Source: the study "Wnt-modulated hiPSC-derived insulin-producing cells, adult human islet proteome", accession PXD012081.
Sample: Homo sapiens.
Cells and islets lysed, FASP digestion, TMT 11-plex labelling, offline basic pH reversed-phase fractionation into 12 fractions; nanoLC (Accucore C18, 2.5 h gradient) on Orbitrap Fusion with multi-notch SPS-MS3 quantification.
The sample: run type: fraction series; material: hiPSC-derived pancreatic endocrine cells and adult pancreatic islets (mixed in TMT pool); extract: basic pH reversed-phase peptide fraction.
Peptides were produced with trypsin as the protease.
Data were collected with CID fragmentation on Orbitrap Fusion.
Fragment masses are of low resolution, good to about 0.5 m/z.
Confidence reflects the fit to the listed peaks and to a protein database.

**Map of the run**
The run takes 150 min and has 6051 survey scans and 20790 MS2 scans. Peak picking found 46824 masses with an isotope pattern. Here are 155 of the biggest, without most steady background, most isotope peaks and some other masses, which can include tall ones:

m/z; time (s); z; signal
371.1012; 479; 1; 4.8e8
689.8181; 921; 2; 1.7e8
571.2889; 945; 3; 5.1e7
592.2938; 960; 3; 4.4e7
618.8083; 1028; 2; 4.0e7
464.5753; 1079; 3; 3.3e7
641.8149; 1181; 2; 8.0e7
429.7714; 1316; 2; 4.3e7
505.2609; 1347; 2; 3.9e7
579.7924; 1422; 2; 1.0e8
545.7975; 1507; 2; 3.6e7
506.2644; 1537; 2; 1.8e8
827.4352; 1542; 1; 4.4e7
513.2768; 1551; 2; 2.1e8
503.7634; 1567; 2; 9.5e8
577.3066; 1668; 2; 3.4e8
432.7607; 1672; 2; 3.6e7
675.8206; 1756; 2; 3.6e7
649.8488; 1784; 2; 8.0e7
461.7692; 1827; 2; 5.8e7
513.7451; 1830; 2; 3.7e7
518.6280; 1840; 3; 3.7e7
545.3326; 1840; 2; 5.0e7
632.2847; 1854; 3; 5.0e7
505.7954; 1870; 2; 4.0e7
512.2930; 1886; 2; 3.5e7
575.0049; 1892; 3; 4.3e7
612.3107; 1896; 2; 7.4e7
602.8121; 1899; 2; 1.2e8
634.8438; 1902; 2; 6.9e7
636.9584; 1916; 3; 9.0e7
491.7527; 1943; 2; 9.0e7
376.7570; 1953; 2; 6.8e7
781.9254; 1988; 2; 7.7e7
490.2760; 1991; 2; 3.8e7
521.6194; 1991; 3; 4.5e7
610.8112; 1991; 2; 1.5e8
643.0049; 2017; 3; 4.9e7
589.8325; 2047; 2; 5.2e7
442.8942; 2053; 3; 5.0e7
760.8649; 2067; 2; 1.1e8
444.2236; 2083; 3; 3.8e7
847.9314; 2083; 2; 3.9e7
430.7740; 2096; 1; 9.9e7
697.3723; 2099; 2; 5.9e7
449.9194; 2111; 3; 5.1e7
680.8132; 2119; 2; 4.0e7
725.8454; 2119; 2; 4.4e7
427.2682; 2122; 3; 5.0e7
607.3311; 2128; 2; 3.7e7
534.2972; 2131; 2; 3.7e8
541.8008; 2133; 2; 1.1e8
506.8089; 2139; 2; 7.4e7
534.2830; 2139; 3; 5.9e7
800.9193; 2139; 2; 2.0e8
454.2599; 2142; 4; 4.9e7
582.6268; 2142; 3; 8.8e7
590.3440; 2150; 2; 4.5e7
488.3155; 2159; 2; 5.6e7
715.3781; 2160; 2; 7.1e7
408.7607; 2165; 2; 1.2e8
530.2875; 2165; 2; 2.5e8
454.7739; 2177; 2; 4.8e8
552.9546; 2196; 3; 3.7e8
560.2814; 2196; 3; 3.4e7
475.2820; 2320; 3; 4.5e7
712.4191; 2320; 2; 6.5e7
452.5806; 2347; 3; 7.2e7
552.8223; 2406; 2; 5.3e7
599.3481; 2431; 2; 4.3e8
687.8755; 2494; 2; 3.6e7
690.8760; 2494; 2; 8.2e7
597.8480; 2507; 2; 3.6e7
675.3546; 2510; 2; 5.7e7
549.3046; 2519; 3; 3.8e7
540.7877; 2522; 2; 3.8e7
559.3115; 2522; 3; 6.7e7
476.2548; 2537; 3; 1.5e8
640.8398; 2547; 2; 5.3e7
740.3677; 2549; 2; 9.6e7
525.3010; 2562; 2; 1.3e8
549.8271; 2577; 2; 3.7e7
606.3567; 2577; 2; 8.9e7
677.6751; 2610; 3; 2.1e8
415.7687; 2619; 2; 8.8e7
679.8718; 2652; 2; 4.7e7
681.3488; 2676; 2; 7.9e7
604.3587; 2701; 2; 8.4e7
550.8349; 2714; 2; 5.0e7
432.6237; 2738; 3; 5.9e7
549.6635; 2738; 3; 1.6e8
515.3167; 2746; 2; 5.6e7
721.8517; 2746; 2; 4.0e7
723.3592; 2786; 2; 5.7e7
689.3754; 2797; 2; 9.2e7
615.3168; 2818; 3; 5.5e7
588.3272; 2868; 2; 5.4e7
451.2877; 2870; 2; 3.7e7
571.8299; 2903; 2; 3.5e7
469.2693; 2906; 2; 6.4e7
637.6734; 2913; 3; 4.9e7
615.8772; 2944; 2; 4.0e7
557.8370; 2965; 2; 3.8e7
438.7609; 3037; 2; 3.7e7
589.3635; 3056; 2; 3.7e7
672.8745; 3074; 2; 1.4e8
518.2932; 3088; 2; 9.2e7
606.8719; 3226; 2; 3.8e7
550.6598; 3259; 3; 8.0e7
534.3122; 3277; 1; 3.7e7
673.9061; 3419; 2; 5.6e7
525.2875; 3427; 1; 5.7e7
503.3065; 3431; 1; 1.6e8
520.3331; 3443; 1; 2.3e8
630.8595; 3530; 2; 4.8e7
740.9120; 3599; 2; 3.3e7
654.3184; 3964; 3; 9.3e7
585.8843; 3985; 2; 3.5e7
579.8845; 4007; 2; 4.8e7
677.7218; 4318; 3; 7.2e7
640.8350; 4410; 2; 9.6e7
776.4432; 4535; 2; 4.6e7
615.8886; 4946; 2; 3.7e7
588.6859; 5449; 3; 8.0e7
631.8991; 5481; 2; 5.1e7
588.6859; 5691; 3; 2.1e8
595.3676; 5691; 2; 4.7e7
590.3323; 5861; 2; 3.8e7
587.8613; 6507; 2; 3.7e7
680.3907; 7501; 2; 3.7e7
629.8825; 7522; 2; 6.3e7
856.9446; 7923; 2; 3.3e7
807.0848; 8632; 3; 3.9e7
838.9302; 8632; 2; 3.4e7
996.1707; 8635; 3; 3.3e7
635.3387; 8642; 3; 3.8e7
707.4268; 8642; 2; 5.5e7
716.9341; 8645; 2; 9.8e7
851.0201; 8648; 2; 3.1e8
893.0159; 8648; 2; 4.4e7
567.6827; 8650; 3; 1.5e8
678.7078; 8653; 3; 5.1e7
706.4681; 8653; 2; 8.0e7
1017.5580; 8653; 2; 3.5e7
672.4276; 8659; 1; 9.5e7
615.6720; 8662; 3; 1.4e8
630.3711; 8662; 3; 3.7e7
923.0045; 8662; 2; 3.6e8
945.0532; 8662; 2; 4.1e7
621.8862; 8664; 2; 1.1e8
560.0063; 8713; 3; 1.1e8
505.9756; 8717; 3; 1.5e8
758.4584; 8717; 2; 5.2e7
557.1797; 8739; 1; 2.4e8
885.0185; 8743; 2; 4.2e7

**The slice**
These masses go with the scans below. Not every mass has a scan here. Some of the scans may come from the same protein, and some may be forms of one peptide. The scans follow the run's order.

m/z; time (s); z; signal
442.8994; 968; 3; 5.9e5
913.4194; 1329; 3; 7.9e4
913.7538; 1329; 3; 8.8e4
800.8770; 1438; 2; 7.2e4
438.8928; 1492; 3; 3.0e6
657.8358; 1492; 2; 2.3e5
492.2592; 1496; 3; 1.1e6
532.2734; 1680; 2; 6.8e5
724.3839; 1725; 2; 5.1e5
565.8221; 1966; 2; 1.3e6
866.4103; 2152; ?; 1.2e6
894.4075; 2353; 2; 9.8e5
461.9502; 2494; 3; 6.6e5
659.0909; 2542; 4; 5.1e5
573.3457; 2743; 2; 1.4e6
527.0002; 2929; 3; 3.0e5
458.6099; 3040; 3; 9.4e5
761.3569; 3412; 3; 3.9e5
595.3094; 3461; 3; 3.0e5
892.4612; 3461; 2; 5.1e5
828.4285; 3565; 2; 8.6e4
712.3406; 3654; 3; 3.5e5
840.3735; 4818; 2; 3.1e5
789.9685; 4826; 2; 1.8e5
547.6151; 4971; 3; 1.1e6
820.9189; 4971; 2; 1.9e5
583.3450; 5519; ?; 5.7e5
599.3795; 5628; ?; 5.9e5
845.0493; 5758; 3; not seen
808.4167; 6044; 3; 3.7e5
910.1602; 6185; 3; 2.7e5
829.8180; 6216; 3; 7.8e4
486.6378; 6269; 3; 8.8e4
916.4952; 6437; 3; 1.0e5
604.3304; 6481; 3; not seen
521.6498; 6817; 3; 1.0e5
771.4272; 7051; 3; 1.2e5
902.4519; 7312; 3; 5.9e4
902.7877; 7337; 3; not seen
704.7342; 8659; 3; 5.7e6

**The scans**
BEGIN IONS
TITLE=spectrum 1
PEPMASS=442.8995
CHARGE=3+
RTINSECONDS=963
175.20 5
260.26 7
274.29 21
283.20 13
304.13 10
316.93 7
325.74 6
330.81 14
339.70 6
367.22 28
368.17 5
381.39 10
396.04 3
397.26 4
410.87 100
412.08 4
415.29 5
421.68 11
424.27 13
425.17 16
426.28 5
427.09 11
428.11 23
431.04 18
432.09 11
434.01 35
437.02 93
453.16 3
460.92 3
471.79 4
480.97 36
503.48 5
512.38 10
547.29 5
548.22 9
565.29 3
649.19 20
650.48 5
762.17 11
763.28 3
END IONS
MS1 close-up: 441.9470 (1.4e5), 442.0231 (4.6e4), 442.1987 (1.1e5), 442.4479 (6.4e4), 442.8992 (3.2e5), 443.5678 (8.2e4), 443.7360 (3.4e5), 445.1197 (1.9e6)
Match: (tmt)-HPTITDEER, probability 0.99
Source protein: Vesicular glutamate transporter 2 (SLC17A6, Q9P2U8)
Fragment assignments: 175.20 -> y1, 283.20 -> b3^2, 304.13 -> y2, 330.81 -> b4-H2O^2, 339.70 -> b4^2, 367.22 -> b1, 368.17 -> b1 13C, 381.39 -> b5-H2O^2 or y6^2, 437.02 -> prec-H2O^3, 471.79 -> y8-H2O^2, 480.97 -> y8^2, 512.38 -> b7^2, 547.29 -> b3-H2O, 548.22 -> y4, 565.29 -> b3, 649.19 -> y5

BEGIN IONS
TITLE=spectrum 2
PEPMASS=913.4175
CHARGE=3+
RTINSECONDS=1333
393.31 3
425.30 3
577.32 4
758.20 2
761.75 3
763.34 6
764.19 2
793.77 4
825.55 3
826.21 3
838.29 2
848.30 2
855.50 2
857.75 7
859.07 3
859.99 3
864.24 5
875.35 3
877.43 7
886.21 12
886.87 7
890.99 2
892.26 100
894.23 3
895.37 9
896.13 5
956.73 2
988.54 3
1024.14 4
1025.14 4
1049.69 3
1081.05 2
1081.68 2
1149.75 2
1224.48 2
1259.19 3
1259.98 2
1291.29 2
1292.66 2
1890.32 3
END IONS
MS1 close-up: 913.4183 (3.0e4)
Match: (tmt)-M(ox)K(tmt)DC(cam)SNGC(cam)SAEC(cam)TGEGGSK(tmt), probability 0.90
Source protein: Branched-chain-amino-acid aminotransferase, cytosolic (BCAT1, P54687)
Fragment assignments: 425.30 -> b3^2, 763.34 -> y6, 764.19 -> y6 13C, 857.75 -> b11^2, 864.24 -> y7, 988.54 -> b13^2, 1081.68 -> b15^2, 1224.48 -> y10

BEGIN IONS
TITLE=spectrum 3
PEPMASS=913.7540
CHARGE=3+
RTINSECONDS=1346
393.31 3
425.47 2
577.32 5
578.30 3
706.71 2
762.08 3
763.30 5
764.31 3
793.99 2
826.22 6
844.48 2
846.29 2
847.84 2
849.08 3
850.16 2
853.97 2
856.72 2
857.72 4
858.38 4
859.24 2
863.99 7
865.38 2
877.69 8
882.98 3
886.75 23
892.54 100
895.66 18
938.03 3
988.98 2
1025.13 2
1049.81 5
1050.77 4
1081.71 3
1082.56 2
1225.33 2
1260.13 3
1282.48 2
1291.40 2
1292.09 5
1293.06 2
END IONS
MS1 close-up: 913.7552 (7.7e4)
Match: (tmt)-M(ox)K(tmt)DC(cam)SNGC(cam)SAEC(cam)TGEGGSK(tmt) as its M+1 isotope, probability 0.75; alternatively (tmt)-M(ox)K(tmt)DC(cam)SN(deam)GC(cam)SAEC(cam)TGEGGSK(tmt), probability 0.10; alternatively other, probability 0.15
The extra dalton could be deamidation or an isotope peak.
Source protein: Branched-chain-amino-acid aminotransferase, cytosolic (BCAT1, P54687)
Fragment assignments (best match): 763.30 -> y6, 764.31 -> y6 13C, 846.29 -> y7-H2O, 857.72 -> b11^2, 865.38 -> y15^2, 938.03 -> b12^2

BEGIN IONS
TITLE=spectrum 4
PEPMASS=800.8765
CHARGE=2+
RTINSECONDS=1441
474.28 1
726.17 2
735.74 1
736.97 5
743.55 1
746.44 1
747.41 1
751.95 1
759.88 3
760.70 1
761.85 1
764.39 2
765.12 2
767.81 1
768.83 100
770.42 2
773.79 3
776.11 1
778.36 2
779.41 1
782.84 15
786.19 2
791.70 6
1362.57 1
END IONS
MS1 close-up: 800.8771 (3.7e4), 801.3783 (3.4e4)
Match: (tmt)-SQYEVM(ox)AEQN(deam)R, probability 0.20; alternatively (tmt)-SQYEVM(ox)AEQ(deam)NR, probability 0.05; alternatively other, probability 0.75
The peaks do not settle the modification site.
Source protein: Keratin, type I cytoskeletal 19 (KRT19, P08727) (or a close relative), if the peptide is right
Fragment assignments (best match): 765.12 -> y6, 791.70 -> prec-H2O^2

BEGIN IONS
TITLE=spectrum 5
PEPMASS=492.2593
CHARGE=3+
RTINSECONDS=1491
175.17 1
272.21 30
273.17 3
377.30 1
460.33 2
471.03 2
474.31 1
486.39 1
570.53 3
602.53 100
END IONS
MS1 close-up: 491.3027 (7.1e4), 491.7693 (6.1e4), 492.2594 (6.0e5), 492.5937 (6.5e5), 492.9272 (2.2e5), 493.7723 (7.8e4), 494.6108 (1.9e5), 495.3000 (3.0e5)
Match: (tmt)-INVM(ox)NDRDPR, probability 0.90
Source protein: Protein ELYS (AHCTF1, Q8WYP5)
Fragment assignments: 175.17 -> y1, 272.21 -> y2, 460.33 -> y7^2, 602.53 -> b8^2

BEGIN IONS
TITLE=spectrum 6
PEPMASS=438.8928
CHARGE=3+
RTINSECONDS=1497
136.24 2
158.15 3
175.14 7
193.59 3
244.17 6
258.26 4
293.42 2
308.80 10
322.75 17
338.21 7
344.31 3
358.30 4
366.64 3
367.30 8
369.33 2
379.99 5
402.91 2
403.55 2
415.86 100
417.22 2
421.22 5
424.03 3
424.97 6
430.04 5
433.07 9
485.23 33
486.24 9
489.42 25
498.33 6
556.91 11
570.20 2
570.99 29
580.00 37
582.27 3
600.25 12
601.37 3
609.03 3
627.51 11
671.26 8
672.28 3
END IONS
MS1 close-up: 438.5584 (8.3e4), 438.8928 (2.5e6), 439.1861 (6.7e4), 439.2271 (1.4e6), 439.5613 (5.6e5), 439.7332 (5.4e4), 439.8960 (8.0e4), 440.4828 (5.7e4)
Match: (tmt)-REEADFYR, probability 0.99
Source protein: Chromodomain-helicase-DNA-binding protein 7 (CHD7, Q9P2D1) (or a close relative)
Fragment assignments: 175.14 -> y1, 193.59 -> b1^2, 322.75 -> b3^2, 338.21 -> y2, 415.86 -> b5^2, 433.07 -> prec-H2O^3, 485.23 -> y3, 486.24 -> y3 13C, 489.42 -> b6^2, 498.33 -> b2-NH3, 570.99 -> b7^2, 582.27 -> y4-H2O, 600.25 -> y4, 601.37 -> y4 13C, 671.26 -> y5, 672.28 -> y5 13C

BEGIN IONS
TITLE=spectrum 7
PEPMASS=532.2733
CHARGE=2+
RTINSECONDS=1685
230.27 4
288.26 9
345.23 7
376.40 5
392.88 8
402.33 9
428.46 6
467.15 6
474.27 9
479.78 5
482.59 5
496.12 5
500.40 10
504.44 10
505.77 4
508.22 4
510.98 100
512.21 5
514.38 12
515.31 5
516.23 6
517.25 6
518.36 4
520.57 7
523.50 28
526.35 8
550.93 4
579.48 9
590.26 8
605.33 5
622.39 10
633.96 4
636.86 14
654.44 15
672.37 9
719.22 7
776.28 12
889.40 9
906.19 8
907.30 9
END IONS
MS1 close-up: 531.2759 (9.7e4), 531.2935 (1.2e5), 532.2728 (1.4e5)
Match: (tmt)-DEMGNLR, probability 0.99
Source protein: Choline/ethanolamine kinase (CHKB, Q9Y259)
Fragment assignments: 230.27 -> y4^2, 288.26 -> y2, 345.23 -> b1, 402.33 -> y3, 474.27 -> b2, 523.50 -> prec-H2O^2, 590.26 -> y5, 605.33 -> b3, 719.22 -> y6, 776.28 -> b5, 889.40 -> b6

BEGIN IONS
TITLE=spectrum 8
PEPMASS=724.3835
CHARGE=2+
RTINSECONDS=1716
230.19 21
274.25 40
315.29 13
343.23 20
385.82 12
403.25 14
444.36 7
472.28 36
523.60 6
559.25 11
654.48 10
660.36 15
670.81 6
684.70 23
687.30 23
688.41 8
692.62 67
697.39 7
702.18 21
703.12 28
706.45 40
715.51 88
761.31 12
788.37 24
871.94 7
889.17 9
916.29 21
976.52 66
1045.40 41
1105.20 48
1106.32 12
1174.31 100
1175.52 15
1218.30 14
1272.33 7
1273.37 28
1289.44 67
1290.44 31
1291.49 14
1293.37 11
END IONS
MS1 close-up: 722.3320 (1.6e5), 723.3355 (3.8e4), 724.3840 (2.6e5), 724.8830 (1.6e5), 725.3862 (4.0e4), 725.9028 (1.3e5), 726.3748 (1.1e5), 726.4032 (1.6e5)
Match: (tmt)-IESQTQEEVR, probability 0.99
Source protein: Secretogranin-2 (SCG2, P13521)
Fragment assignments: 274.25 -> y2, 315.29 -> a1, 343.23 -> b1, 403.25 -> y3, 444.36 -> a2, 472.28 -> b2, 559.25 -> b3, 660.36 -> y5, 687.30 -> b4, 688.41 -> b4 13C, 715.51 -> prec-H2O^2, 761.31 -> y6, 788.37 -> b5, 889.17 -> y7, 916.29 -> b6, 976.52 -> y8, 1045.40 -> b7, 1105.20 -> y9, 1106.32 -> y9 13C, 1174.31 -> b8, 1273.37 -> b9

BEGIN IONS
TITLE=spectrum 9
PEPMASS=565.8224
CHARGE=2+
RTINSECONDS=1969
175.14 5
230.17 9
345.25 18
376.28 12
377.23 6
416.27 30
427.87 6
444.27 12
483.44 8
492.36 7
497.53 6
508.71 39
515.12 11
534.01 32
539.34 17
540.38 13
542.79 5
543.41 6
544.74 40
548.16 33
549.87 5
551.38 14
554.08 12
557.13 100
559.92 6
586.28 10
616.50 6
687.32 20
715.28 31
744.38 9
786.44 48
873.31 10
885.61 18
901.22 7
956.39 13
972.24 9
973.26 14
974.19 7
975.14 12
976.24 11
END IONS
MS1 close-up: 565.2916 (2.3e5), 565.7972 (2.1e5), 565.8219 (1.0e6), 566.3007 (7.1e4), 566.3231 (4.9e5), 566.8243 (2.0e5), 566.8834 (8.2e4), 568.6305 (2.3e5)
Match: (tmt)-DVAAEAVAR, probability 0.99
Source protein: Protein O-mannosyl-transferase 2 (POMT2, Q9UKY4)
Fragment assignments: 175.14 -> y1, 345.25 -> y3 or b1, 416.27 -> y4 or a2, 444.27 -> b2, 497.53 -> b3-H2O, 515.12 -> b3, 557.13 -> prec-H2O^2, 586.28 -> b4, 616.50 -> y6, 687.32 -> y7, 715.28 -> b5, 786.44 -> y8, 885.61 -> b7, 956.39 -> b8

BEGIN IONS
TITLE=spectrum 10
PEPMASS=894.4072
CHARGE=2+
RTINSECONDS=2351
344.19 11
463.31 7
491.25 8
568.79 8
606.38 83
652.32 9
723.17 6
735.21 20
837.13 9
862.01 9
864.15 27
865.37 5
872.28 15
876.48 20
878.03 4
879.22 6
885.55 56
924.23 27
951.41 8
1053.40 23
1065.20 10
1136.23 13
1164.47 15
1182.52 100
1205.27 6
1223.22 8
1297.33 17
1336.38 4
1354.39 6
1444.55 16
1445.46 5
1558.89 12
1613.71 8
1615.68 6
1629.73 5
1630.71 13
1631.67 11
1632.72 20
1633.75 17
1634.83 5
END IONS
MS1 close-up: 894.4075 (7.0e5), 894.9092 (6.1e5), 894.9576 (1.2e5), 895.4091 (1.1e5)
Match: (tmt)-NFDEESNASMSTAR, probability 0.99
Source protein: Chromodomain-helicase-DNA-binding protein 7 (CHD7, Q9P2D1)
Fragment assignments: 344.19 -> b1, 463.31 -> a2, 491.25 -> b2, 606.38 -> b3, 652.32 -> y6, 723.17 -> y7, 735.21 -> b4, 837.13 -> y8, 864.15 -> b5, 885.55 -> prec-H2O^2, 924.23 -> y9, 951.41 -> b6, 1053.40 -> y10, 1065.20 -> b7, 1136.23 -> b8, 1164.47 -> y11-H2O, 1182.52 -> y11, 1205.27 -> b9-H2O, 1223.22 -> b9, 1297.33 -> y12, 1336.38 -> b10-H2O, 1354.39 -> b10, 1444.55 -> y13, 1445.46 -> y13 13C, 1613.71 -> b13

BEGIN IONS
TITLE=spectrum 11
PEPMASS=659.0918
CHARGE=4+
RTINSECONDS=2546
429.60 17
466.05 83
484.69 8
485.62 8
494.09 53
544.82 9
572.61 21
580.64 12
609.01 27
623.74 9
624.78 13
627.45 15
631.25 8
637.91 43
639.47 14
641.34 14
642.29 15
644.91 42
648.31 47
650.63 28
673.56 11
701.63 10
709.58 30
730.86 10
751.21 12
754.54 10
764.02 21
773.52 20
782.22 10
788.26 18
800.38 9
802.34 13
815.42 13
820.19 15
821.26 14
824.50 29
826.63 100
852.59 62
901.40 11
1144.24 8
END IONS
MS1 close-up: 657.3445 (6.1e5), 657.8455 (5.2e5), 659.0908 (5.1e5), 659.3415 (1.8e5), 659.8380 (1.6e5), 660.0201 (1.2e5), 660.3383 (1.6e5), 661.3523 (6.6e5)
Match: (tmt)-DK(tmt)IDGTAEETEEREQATPR, probability 0.99
Source protein: Nuclear receptor corepressor 1 (NCOR1, O75376)
Fragment assignments: 466.05 -> b4^2, 484.69 -> y8-H2O^2, 494.09 -> y8^2 or b5^2, 544.82 -> b6^2, 580.64 -> b7^2, 609.01 -> y10^2, 644.91 -> b8^2 or y17^3, 673.56 -> y11^2, 709.58 -> b9^2, 730.86 -> b15^3, 754.54 -> b16^3, 764.02 -> y18^3, 773.52 -> y13^2, 788.26 -> b17^3, 852.59 -> y15^2

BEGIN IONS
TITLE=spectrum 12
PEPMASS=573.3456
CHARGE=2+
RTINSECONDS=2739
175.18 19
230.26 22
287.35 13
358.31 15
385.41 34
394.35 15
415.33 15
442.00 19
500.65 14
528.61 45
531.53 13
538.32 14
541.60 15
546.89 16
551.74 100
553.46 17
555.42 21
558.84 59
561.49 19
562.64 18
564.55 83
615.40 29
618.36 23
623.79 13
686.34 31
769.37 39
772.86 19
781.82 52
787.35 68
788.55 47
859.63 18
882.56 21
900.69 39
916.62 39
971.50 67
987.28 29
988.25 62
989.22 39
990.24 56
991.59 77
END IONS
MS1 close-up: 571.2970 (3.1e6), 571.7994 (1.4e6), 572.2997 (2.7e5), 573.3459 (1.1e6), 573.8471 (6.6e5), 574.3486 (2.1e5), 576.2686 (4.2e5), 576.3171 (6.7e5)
Match: (tmt)-GAGLSATIAR, probability 0.99
Source protein: Nuclear receptor corepressor 1 (NCOR1, O75376)
Fragment assignments: 175.18 -> y1, 287.35 -> b1, 358.31 -> b2, 415.33 -> b3, 528.61 -> b4, 531.53 -> y5, 564.55 -> prec-H2O^2, 615.40 -> b5, 618.36 -> y6, 686.34 -> b6, 787.35 -> b7, 859.63 -> y9, 882.56 -> b8-H2O, 900.69 -> b8, 971.50 -> b9

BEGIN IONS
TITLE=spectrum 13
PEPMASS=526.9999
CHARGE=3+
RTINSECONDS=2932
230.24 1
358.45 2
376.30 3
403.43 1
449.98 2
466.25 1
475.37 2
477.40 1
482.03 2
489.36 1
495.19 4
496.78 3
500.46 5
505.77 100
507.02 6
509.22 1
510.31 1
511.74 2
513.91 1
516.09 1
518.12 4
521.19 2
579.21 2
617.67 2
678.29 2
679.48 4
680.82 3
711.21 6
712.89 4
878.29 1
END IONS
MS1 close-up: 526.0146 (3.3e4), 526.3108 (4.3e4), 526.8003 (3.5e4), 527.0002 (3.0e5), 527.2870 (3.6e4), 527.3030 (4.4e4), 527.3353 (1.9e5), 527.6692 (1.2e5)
Match: (tmt)-K(tmt)M(ox)VEQLK(tmt), probability 0.90
Source protein: Guanine nucleotide-binding protein G(I)/G(S)/G(O) subunit gamma-3 (GNG3, P63215)
Fragment assignments: 376.30 -> y1, 482.03 -> b4^2, 496.78 -> y6^2

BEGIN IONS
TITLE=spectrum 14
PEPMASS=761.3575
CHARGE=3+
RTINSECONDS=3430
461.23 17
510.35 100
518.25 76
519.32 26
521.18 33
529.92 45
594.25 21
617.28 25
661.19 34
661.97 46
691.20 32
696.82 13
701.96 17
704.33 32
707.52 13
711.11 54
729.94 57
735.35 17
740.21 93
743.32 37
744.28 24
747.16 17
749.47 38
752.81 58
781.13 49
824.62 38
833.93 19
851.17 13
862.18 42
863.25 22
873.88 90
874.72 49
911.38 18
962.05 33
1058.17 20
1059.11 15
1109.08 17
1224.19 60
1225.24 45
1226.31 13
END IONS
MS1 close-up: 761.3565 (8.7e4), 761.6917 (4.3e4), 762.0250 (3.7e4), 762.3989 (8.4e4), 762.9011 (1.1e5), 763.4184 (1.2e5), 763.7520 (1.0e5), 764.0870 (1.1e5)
Match: (tmt)-SPNYC(cam)EEDPVTGSVGTQGR, probability 0.99
Source protein: Protein Wnt-7a (WNT7A, O00755)
Fragment assignments: 461.23 -> y4, 518.25 -> y5, 519.32 -> y5 13C, 529.92 -> y11^2, 617.28 -> y6, 661.19 -> b9^2, 691.20 -> b4, 701.96 -> b10-H2O^2, 704.33 -> y7, 707.52 -> y14-H2O^2, 711.11 -> b10^2, 851.17 -> b5, 862.18 -> y9, 863.25 -> y9 13C, 873.88 -> b14-H2O^2, 911.38 -> b15^2, 962.05 -> b16^2

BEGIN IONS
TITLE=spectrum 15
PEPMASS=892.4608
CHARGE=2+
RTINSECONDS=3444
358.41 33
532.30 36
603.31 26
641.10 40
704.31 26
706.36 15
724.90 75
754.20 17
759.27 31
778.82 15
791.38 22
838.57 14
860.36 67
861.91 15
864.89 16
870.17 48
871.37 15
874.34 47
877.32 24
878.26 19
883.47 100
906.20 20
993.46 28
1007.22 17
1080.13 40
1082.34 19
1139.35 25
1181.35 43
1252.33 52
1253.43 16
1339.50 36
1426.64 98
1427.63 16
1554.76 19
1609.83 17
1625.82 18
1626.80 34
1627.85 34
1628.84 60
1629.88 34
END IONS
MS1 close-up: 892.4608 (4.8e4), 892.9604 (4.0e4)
Match: (tmt)-QSSATSSFGGLGGGSVR, probability 0.99
Source protein: Keratin, type I cytoskeletal 19 (KRT19, P08727) (or a close relative)
Fragment assignments: 358.41 -> b1, 532.30 -> y6 or b3, 603.31 -> b4, 704.31 -> b5, 759.27 -> y9, 791.38 -> b6, 860.36 -> b7-H2O, 883.47 -> prec-H2O^2, 906.20 -> y10, 993.46 -> y11, 1007.22 -> b8-H2O, 1080.13 -> y12, 1082.34 -> b9, 1139.35 -> b10, 1181.35 -> y13, 1252.33 -> y14, 1253.43 -> y14 13C, 1339.50 -> y15, 1426.64 -> y16, 1427.63 -> y16 13C, 1609.83 -> b16

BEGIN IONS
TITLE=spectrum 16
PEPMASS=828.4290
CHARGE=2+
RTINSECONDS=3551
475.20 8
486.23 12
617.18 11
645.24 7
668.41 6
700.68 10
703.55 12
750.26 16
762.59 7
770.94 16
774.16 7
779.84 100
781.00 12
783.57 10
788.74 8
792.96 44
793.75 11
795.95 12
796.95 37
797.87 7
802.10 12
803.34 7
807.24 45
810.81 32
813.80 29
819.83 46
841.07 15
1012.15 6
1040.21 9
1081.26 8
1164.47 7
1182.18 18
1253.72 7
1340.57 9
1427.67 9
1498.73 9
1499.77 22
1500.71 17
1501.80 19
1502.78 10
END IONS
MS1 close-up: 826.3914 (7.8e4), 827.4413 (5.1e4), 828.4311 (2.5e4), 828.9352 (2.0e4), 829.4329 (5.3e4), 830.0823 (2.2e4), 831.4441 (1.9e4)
Match: (tmt)-SSATSSFGGLGGGSVR, probability 0.45; alternatively other, probability 0.55
Source protein: Keratin, type I cytoskeletal 19 (KRT19, P08727) (or a close relative), if the peptide is right
Fragment assignments: 750.26 -> b6, 819.83 -> prec-H2O^2, 1164.47 -> y13-NH3

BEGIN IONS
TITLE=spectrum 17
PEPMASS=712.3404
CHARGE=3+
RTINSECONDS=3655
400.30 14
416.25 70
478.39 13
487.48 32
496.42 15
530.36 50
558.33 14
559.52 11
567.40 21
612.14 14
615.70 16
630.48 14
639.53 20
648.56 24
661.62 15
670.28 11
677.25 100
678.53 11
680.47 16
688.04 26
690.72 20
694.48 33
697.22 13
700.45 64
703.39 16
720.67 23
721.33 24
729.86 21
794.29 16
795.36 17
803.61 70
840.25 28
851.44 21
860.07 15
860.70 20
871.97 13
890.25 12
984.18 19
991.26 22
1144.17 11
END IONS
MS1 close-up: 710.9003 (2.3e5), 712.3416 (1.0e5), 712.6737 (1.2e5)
Match: (tmt)-AVSAGTSSTC(cam)GSYFNPGSR, probability 0.99
Source protein: Pancreatic alpha-amylase (AMY2A, P04746) (or a close relative)
Fragment assignments: 400.30 -> b2, 416.25 -> y4, 487.48 -> b3 or b9-H2O^2, 496.42 -> b9^2, 530.36 -> y5, 558.33 -> b4, 567.40 -> b10-H2O^2, 639.53 -> b12-H2O^2, 648.56 -> b12^2, 677.25 -> y6, 729.86 -> b13^2, 803.61 -> b14^2 or b7, 840.25 -> y7, 851.44 -> b15-H2O^2, 860.70 -> b15^2

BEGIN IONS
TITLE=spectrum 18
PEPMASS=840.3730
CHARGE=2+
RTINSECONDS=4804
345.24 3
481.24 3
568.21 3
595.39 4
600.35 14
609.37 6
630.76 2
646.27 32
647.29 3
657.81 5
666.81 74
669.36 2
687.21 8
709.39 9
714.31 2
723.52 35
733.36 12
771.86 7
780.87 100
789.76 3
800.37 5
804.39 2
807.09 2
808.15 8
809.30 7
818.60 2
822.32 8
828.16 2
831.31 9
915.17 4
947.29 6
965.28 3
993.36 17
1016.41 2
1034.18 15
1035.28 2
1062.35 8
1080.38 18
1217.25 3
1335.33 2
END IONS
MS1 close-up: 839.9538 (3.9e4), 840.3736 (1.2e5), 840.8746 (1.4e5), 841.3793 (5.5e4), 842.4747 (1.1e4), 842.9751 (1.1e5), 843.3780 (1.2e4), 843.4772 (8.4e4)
Match: (tmt)-DWDSPYSHDLDT, probability 0.99
Source protein: 5'-3' exonuclease PLD3 (PLD3, Q8IV08)
Fragment assignments: 345.24 -> b1, 600.35 -> y5 or b8-H2O^2, 646.27 -> b3, 647.29 -> b3 13C, 666.81 -> b9^2, 687.21 -> y6, 723.52 -> b10^2, 733.36 -> b4, 780.87 -> b11^2, 831.31 -> prec-H2O^2, 947.29 -> y8, 993.36 -> b6, 1016.41 -> y9-H2O, 1034.18 -> y9, 1035.28 -> y9 13C, 1062.35 -> b7-H2O, 1080.38 -> b7, 1335.33 -> y11

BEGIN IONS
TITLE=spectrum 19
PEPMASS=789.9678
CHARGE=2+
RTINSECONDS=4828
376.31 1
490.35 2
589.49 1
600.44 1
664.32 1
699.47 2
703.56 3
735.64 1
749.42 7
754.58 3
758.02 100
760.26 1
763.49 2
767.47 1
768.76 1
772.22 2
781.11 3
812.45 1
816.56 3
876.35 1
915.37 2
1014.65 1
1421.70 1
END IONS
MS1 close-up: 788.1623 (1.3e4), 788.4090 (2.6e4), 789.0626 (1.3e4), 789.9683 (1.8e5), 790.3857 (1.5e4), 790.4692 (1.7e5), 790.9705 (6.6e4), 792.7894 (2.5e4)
Match: (tmt)-TSM(ox)VVLNVNK(tmt), probability 0.90
Source protein: Supervillin (SVIL, O95425)
Fragment assignments: 376.31 -> y1, 490.35 -> y2, 589.49 -> y3, 703.56 -> y4, 763.49 -> b5, 781.11 -> prec-H2O^2, 816.56 -> y5, 915.37 -> y6

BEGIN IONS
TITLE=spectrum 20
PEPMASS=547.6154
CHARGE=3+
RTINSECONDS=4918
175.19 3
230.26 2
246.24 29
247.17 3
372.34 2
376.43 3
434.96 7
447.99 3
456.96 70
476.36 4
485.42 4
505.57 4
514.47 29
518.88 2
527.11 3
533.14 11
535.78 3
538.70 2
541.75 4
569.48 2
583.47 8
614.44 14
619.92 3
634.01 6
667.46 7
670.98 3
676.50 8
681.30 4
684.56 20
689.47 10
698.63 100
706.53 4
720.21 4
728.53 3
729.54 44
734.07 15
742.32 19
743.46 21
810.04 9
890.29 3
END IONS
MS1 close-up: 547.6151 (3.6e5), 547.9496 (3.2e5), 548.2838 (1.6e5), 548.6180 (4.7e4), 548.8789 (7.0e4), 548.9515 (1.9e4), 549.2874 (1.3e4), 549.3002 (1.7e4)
Match: (tmt)-AALEDTLAETEAR and a sodium ion in place of a proton (+21.982 Da), position not fixed by the fragments, probability 0.90
Source protein: Keratin, type I cytoskeletal 19 (KRT19, P08727) (or a close relative)
Fragment assignments: 175.19 -> y1, 246.24 -> y2, 372.34 -> b2, 476.36 -> y4, 485.42 -> b3, 514.47 -> y9^2, 518.88 -> b8^2, 583.47 -> b9^2, 614.44 -> b4, 634.01 -> b10^2, 670.98 -> y12^2, 676.50 -> y6, 689.47 -> b11-H2O^2, 698.63 -> b11^2, 734.07 -> b12^2

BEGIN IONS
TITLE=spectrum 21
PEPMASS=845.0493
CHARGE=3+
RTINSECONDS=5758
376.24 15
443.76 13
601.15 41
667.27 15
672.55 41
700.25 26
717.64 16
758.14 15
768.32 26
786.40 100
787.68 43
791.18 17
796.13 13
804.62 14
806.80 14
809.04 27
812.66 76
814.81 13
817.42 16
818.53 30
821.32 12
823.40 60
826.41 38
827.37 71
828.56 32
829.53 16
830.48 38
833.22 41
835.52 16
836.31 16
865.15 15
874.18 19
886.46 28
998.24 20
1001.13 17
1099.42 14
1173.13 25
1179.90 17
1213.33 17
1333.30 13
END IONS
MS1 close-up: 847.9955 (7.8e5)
Match: (tmt)-EVTINPDTTC(cam)GN(deam)DWVC(cam)EHR, probability 0.95
Source protein: Pancreatic alpha-amylase (AMY2A, P04746) (or a close relative)
Fragment assignments: 443.76 -> y6^2, 601.15 -> y4, 667.27 -> y10^2, 700.25 -> y5, 717.64 -> y11^2, 768.32 -> y12^2 or b5-H2O, 786.40 -> b5, 874.18 -> y14^2, 886.46 -> y6, 998.24 -> b7, 1001.13 -> y7, 1099.42 -> b8, 1179.90 -> b18^2, 1333.30 -> y10

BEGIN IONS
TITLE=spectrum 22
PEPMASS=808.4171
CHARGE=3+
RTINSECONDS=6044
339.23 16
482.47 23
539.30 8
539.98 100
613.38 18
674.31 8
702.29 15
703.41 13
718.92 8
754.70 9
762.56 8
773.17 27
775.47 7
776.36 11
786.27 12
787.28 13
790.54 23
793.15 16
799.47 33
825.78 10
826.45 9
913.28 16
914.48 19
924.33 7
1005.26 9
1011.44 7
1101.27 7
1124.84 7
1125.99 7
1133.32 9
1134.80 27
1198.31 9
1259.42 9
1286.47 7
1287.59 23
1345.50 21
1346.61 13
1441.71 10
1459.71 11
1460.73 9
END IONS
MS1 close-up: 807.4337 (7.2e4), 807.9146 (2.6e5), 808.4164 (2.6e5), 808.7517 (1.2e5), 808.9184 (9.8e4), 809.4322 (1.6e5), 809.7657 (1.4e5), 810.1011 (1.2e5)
Match: (tmt)-GFGK(tmt)DDFPGGVDNQELNR, probability 0.90
Source protein: Chromodomain-helicase-DNA-binding protein 7 (CHD7, Q9P2D1)
Fragment assignments: 482.47 -> b5^2, 539.98 -> b6^2, 613.38 -> b7^2, 718.92 -> b10^2, 773.17 -> y6, 825.78 -> b12^2, 1011.44 -> b15^2, 1124.84 -> b17^2, 1345.50 -> y12, 1346.61 -> y12 13C

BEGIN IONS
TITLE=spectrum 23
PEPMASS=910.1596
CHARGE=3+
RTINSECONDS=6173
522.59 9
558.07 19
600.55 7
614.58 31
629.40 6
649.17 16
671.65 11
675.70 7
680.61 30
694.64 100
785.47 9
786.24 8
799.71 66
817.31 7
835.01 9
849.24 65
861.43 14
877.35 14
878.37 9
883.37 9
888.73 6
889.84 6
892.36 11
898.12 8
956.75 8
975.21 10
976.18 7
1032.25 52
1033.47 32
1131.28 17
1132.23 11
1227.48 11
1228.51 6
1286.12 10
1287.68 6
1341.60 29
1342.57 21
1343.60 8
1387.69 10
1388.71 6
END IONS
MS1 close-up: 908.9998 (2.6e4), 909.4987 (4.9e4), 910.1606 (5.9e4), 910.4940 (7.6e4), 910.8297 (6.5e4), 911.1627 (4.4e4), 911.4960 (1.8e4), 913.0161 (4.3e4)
Match: (tmt)-AGK(tmt)PAC(cam)ALC(cam)PLVGGTSTGGPATAR, probability 0.90
Source protein: E3 ubiquitin-protein ligase TRIM56 (TRIM56, Q9BRZ2)
Fragment assignments: 522.59 -> b6^2, 558.07 -> b7^2 or y13-NH3^2, 614.58 -> b8^2, 671.65 -> y15^2, 694.64 -> b9^2, 799.71 -> b11^2, 817.31 -> y9, 849.24 -> b12^2, 877.35 -> b13^2, 883.37 -> b5, 956.75 -> b15^2, 975.21 -> y11, 976.18 -> y11 13C, 1032.25 -> y12, 1131.28 -> y13, 1132.23 -> y13 13C, 1227.48 -> b8, 1228.51 -> b8 13C, 1341.60 -> y15, 1342.57 -> y15 13C, 1387.69 -> b9, 1388.71 -> b9 13C

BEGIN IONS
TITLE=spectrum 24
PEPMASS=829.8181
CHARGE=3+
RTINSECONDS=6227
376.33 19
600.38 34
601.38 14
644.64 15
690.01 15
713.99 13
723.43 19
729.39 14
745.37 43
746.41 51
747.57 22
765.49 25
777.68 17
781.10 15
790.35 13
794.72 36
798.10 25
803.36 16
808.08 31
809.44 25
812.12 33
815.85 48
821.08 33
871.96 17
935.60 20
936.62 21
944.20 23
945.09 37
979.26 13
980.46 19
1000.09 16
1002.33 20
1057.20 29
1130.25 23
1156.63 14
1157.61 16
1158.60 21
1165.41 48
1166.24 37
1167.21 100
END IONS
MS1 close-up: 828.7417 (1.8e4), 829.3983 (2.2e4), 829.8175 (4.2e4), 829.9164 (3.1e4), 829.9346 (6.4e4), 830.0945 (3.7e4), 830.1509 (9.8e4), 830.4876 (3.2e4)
Match: (tmt)-GVVDEQANSAALK(tmt)EQLK(tmt), probability 0.99
Source protein: Protein phosphatase 1 regulatory subunit 21 (PPP1R21, Q6ZMI0)
Fragment assignments: 376.33 -> y1, 600.38 -> b4, 601.38 -> b4 13C, 644.64 -> y7^2, 723.43 -> y9^2, 729.39 -> b5, 746.41 -> y4, 747.57 -> y4 13C, 815.85 -> y11^2, 1000.09 -> b15^2, 1002.33 -> y14^2

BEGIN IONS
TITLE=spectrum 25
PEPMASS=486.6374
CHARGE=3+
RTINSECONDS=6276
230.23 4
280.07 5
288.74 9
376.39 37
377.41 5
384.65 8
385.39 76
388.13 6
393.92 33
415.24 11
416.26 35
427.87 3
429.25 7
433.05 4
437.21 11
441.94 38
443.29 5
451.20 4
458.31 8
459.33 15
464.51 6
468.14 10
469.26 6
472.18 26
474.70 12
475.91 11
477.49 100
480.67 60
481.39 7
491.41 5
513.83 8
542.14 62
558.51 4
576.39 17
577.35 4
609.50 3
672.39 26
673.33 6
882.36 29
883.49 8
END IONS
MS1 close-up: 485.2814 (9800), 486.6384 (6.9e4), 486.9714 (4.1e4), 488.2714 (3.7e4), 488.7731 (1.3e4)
Match: (tmt)-LEEAPLVTK(tmt), probability 0.99
Source protein: Tether containing UBX domain for GLUT4 (ASPSCR1, Q9BZE9)
Fragment assignments: 288.74 -> y3^2, 376.39 -> y1, 377.41 -> y1 13C, 385.39 -> b5^2, 393.92 -> y5^2, 429.25 -> y6^2, 441.94 -> b6^2, 459.33 -> y2-H2O, 472.18 -> b2, 477.49 -> y2, 480.67 -> prec-H2O^3, 491.41 -> b7^2, 542.14 -> b8^2, 576.39 -> y3, 577.35 -> y3 13C, 672.39 -> b4, 673.33 -> b4 13C, 882.36 -> b6, 883.49 -> b6 13C

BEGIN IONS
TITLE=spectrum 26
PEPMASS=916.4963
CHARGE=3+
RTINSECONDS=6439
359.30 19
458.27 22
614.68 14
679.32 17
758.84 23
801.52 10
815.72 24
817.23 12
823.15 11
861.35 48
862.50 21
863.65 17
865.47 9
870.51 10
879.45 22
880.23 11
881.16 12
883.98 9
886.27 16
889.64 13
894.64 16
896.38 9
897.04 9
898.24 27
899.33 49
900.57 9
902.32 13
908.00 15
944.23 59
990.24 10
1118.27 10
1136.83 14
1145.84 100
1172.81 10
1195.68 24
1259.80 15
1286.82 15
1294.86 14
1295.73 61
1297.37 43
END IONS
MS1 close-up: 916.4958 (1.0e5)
Match: (tmt)-EVPTTLK(tmt)EC(cam)IQEPSSVSQTR, probability 0.99
Source protein: Utrophin (UTRN, P46939)
Fragment assignments: 359.30 -> b1, 458.27 -> b2, 614.68 -> b7^2, 758.84 -> b9^2, 815.72 -> b10^2, 861.35 -> y8, 862.50 -> y8 13C, 870.51 -> b6, 879.45 -> b11^2, 944.23 -> b12^2, 990.24 -> y9, 1136.83 -> y18-H2O^2, 1145.84 -> y18^2, 1172.81 -> b17^2

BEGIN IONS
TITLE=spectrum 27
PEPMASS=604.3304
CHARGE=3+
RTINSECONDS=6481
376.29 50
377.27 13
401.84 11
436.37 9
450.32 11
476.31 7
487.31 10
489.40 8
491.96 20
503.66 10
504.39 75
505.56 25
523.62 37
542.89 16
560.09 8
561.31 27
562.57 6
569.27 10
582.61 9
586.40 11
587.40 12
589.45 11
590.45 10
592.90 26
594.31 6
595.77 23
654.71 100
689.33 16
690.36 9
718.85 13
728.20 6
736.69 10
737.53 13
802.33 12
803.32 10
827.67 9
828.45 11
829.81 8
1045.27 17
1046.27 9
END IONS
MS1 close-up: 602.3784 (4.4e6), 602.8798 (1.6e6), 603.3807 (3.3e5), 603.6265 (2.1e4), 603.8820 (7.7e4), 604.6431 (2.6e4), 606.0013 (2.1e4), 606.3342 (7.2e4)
Match: (tmt)-AQMELQDYVQK(tmt), probability 0.99
Source protein: Nuclear receptor subfamily 2 group C member 2 (NR2C2, P49116)
Fragment assignments: 376.29 -> y1, 377.27 -> y1 13C, 401.84 -> b5^2, 487.31 -> y2-NH3, 504.39 -> y2, 523.62 -> b7^2, 560.09 -> b3, 586.40 -> y3-NH3, 595.77 -> b8-H2O^2, 654.71 -> b9^2, 689.33 -> b4, 690.36 -> b4 13C, 718.85 -> b10^2, 802.33 -> b5

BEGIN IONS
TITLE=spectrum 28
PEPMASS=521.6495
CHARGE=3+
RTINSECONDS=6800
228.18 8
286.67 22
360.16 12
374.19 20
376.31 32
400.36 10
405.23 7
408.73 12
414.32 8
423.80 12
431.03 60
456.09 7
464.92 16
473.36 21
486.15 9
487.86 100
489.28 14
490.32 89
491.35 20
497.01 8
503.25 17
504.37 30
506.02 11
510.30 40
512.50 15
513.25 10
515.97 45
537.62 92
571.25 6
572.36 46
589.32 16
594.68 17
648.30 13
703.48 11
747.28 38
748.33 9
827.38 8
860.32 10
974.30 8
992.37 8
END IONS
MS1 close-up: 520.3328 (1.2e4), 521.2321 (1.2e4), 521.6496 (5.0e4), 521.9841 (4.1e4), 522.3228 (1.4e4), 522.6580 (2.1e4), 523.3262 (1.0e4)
Relative to scan 19, this peptide measures about 15.99 Da lighter. Shared peaks include that scan's y1, y2, y3 and y4. Shifted by that mass: scan 19's b5 to 747.28.
Match: (tmt)-TSMVVLNVNK(tmt), probability 0.99
Source protein: Supervillin (SVIL, O95425)
Fragment assignments: 374.19 -> b5^2, 376.31 -> y1, 408.73 -> y5^2, 431.03 -> b6^2, 473.36 -> y2-NH3, 487.86 -> b7^2, 490.32 -> y2, 491.35 -> y2 13C, 515.97 -> prec-H2O^3, 537.62 -> b8^2, 571.25 -> y3-H2O, 572.36 -> y3-NH3, 589.32 -> y3, 594.68 -> b9^2, 648.30 -> b4, 703.48 -> y4, 747.28 -> b5, 748.33 -> b5 13C, 860.32 -> b6

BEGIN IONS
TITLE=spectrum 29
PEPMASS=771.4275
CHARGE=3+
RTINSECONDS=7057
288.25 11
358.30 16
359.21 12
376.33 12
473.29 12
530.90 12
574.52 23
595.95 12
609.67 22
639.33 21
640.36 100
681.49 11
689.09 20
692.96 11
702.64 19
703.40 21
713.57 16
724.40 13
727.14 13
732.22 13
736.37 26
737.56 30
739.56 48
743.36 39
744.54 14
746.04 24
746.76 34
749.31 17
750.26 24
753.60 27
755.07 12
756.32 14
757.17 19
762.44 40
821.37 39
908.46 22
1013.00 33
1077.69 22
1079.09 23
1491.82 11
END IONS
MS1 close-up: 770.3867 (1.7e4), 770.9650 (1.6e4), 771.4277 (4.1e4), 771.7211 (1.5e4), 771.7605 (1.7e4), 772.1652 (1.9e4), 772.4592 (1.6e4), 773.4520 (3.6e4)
Match: (tmt)-NTEK(tmt)ESAWSPPPIEIR, probability 0.90
Source protein: Protein ELYS (AHCTF1, Q8WYP5)
Fragment assignments: 288.25 -> y2, 530.90 -> b5^2, 609.67 -> b7^2, 702.64 -> b8^2, 724.40 -> y6, 737.56 -> b9-H2O^2, 746.76 -> b9^2, 821.37 -> y7, 908.46 -> y8, 1013.00 -> b14^2, 1491.82 -> b9

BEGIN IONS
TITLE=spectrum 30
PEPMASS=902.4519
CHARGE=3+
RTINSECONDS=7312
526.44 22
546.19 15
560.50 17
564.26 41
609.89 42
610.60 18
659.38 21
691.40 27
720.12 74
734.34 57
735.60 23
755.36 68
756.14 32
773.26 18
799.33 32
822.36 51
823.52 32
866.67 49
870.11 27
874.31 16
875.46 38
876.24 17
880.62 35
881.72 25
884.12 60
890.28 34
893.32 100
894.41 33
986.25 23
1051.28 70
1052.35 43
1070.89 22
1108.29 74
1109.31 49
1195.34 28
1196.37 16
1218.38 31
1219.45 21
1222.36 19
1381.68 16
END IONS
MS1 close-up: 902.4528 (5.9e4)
Match: (tmt)-STGALYAPEVYGASGPGYGISQSSR as its M+1 isotope, probability 0.90
Source protein: CLIP-associating protein 2 (CLASP2, O75122)
Fragment assignments: 526.44 -> y10^2, 546.19 -> b4, 564.26 -> y5, 659.38 -> b5, 691.40 -> b11^2, 720.12 -> b12^2, 734.34 -> y7, 755.36 -> b13^2, 799.33 -> b14^2, 822.36 -> b6, 823.52 -> b6 13C, 893.32 -> b7, 894.41 -> b7 13C, 986.25 -> b18^2, 1051.28 -> y10, 1052.35 -> y10 13C, 1070.89 -> b20^2 or y21-H2O^2, 1108.29 -> y11, 1109.31 -> y11 13C, 1195.34 -> y12, 1196.37 -> y12 13C, 1218.38 -> b10, 1219.45 -> b10 13C, 1222.36 -> b23^2, 1381.68 -> b11

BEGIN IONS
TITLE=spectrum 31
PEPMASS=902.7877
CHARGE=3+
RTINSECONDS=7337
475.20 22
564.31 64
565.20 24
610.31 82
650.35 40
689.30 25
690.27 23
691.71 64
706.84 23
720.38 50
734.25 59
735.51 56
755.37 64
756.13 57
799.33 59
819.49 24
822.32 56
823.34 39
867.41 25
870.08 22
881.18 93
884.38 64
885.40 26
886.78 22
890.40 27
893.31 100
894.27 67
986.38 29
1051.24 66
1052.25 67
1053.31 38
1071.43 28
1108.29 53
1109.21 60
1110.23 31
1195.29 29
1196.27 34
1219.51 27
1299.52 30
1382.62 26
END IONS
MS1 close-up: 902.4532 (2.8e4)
Match: (tmt)-STGALYAPEVYGASGPGYGISQSSR as its M+2 isotope, probability 0.90
Source protein: CLIP-associating protein 2 (CLASP2, O75122)
Fragment assignments: 475.20 -> b3, 564.31 -> y5, 565.20 -> y5 13C, 734.25 -> y7, 755.37 -> b13^2, 799.33 -> b14^2, 822.32 -> b6, 867.41 -> b16-H2O^2 or b16-NH3^2, 893.31 -> b7, 894.27 -> b7 13C, 986.38 -> b18^2, 1051.24 -> y10, 1108.29 -> y11, 1195.29 -> y12

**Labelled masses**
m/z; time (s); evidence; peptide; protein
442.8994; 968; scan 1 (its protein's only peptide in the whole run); (tmt)-HPTITDEER; SLC17A6 (rests on one peptide)
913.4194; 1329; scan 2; (tmt)-M(ox)K(tmt)DC(cam)SNGC(cam)SAEC(cam)TGEGGSK(tmt); BCAT1
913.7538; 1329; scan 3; (tmt)-M(ox)K(tmt)DC(cam)SNGC(cam)SAEC(cam)TGEGGSK(tmt) as its M+1 isotope (uncertain); BCAT1
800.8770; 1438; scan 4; (tmt)-SQYEVM(ox)AEQN(deam)R (only a guess); KRT19 (or a close relative), if the peptide is right
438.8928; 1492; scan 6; (tmt)-REEADFYR; CHD7 (or a close relative)
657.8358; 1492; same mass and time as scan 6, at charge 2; (tmt)-REEADFYR; CHD7 (or a close relative)
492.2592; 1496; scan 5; (tmt)-INVM(ox)NDRDPR; AHCTF1
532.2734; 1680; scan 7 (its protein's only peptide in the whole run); (tmt)-DEMGNLR; CHKB (rests on one peptide)
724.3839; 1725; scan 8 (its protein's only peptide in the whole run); (tmt)-IESQTQEEVR; SCG2 (rests on one peptide)
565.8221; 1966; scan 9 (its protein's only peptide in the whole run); (tmt)-DVAAEAVAR; POMT2 (rests on one peptide)
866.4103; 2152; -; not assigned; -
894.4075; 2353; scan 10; (tmt)-NFDEESNASMSTAR; CHD7
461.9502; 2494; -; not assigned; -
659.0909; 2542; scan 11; (tmt)-DK(tmt)IDGTAEETEEREQATPR; NCOR1
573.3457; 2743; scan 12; (tmt)-GAGLSATIAR; NCOR1
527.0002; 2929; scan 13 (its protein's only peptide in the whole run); (tmt)-K(tmt)M(ox)VEQLK(tmt); GNG3 (rests on one peptide)
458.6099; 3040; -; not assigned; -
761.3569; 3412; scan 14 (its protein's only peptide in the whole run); (tmt)-SPNYC(cam)EEDPVTGSVGTQGR; WNT7A (rests on one peptide)
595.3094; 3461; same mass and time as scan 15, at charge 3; (tmt)-QSSATSSFGGLGGGSVR; KRT19 (or a close relative)
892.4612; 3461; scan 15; (tmt)-QSSATSSFGGLGGGSVR; KRT19 (or a close relative)
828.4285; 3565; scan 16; (tmt)-SSATSSFGGLGGGSVR (only a guess); KRT19 (or a close relative), if the peptide is right
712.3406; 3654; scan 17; (tmt)-AVSAGTSSTC(cam)GSYFNPGSR; AMY2A (or a close relative)
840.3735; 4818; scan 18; (tmt)-DWDSPYSHDLDT; PLD3
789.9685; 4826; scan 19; (tmt)-TSM(ox)VVLNVNK(tmt); SVIL
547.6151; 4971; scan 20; (tmt)-AALEDTLAETEAR, carrying a sodium ion in place of a proton (+21.982 Da) at an undetermined site; KRT19 (or a close relative)
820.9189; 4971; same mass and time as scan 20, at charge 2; (tmt)-AALEDTLAETEAR, carrying a sodium ion in place of a proton (+21.982 Da) at an undetermined site; KRT19 (or a close relative)
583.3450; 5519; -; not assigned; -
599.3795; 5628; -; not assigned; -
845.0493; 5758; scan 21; (tmt)-EVTINPDTTC(cam)GN(deam)DWVC(cam)EHR; AMY2A (or a close relative)
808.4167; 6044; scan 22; (tmt)-GFGK(tmt)DDFPGGVDNQELNR; CHD7
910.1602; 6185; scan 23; (tmt)-AGK(tmt)PAC(cam)ALC(cam)PLVGGTSTGGPATAR; TRIM56
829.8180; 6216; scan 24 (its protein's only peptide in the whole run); (tmt)-GVVDEQANSAALK(tmt)EQLK(tmt); PPP1R21 (rests on one peptide)
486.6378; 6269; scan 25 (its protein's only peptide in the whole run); (tmt)-LEEAPLVTK(tmt); ASPSCR1 (rests on one peptide)
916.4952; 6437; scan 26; (tmt)-EVPTTLK(tmt)EC(cam)IQEPSSVSQTR; UTRN
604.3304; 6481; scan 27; (tmt)-AQMELQDYVQK(tmt); NR2C2
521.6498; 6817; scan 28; (tmt)-TSMVVLNVNK(tmt); SVIL
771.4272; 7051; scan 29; (tmt)-NTEK(tmt)ESAWSPPPIEIR; AHCTF1
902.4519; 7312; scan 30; (tmt)-STGALYAPEVYGASGPGYGISQSSR as its M+1 isotope; CLASP2
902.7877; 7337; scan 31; (tmt)-STGALYAPEVYGASGPGYGISQSSR as its M+2 isotope; CLASP2
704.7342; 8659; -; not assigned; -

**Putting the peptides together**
- Scans 5 and 29: 2 peptides of Protein ELYS (AHCTF1, Q8WYP5). These scans cover residues 976-985 and 2204-2219 of its 2266 residues.
- Scans 6, 10 and 22: 3 peptides of Chromodomain-helicase-DNA-binding protein 7 (CHD7, Q9P2D1). These scans cover residues 614-631, 1969-1976 and 2267-2280 of its 2997 residues. 1 of the peptides could also come from a close relative.
- Scans 11 and 12: 2 peptides of Nuclear receptor corepressor 1 (NCOR1, O75376). These scans cover residues 366-375 and 552-570 of its 2440 residues.
- Scans 15 and 20: 2 peptides of Keratin, type I cytoskeletal 19 (KRT19, P08727). These scans cover residues 8-24 and 318-330 of its 400 residues. Scans 4 and 16 may belong here too.
- Scans 17 and 21: 2 peptides of Pancreatic alpha-amylase (AMY2A, P04746). These scans cover residues 121-139 and 384-402 of its 511 residues. Each could also come from a close relative.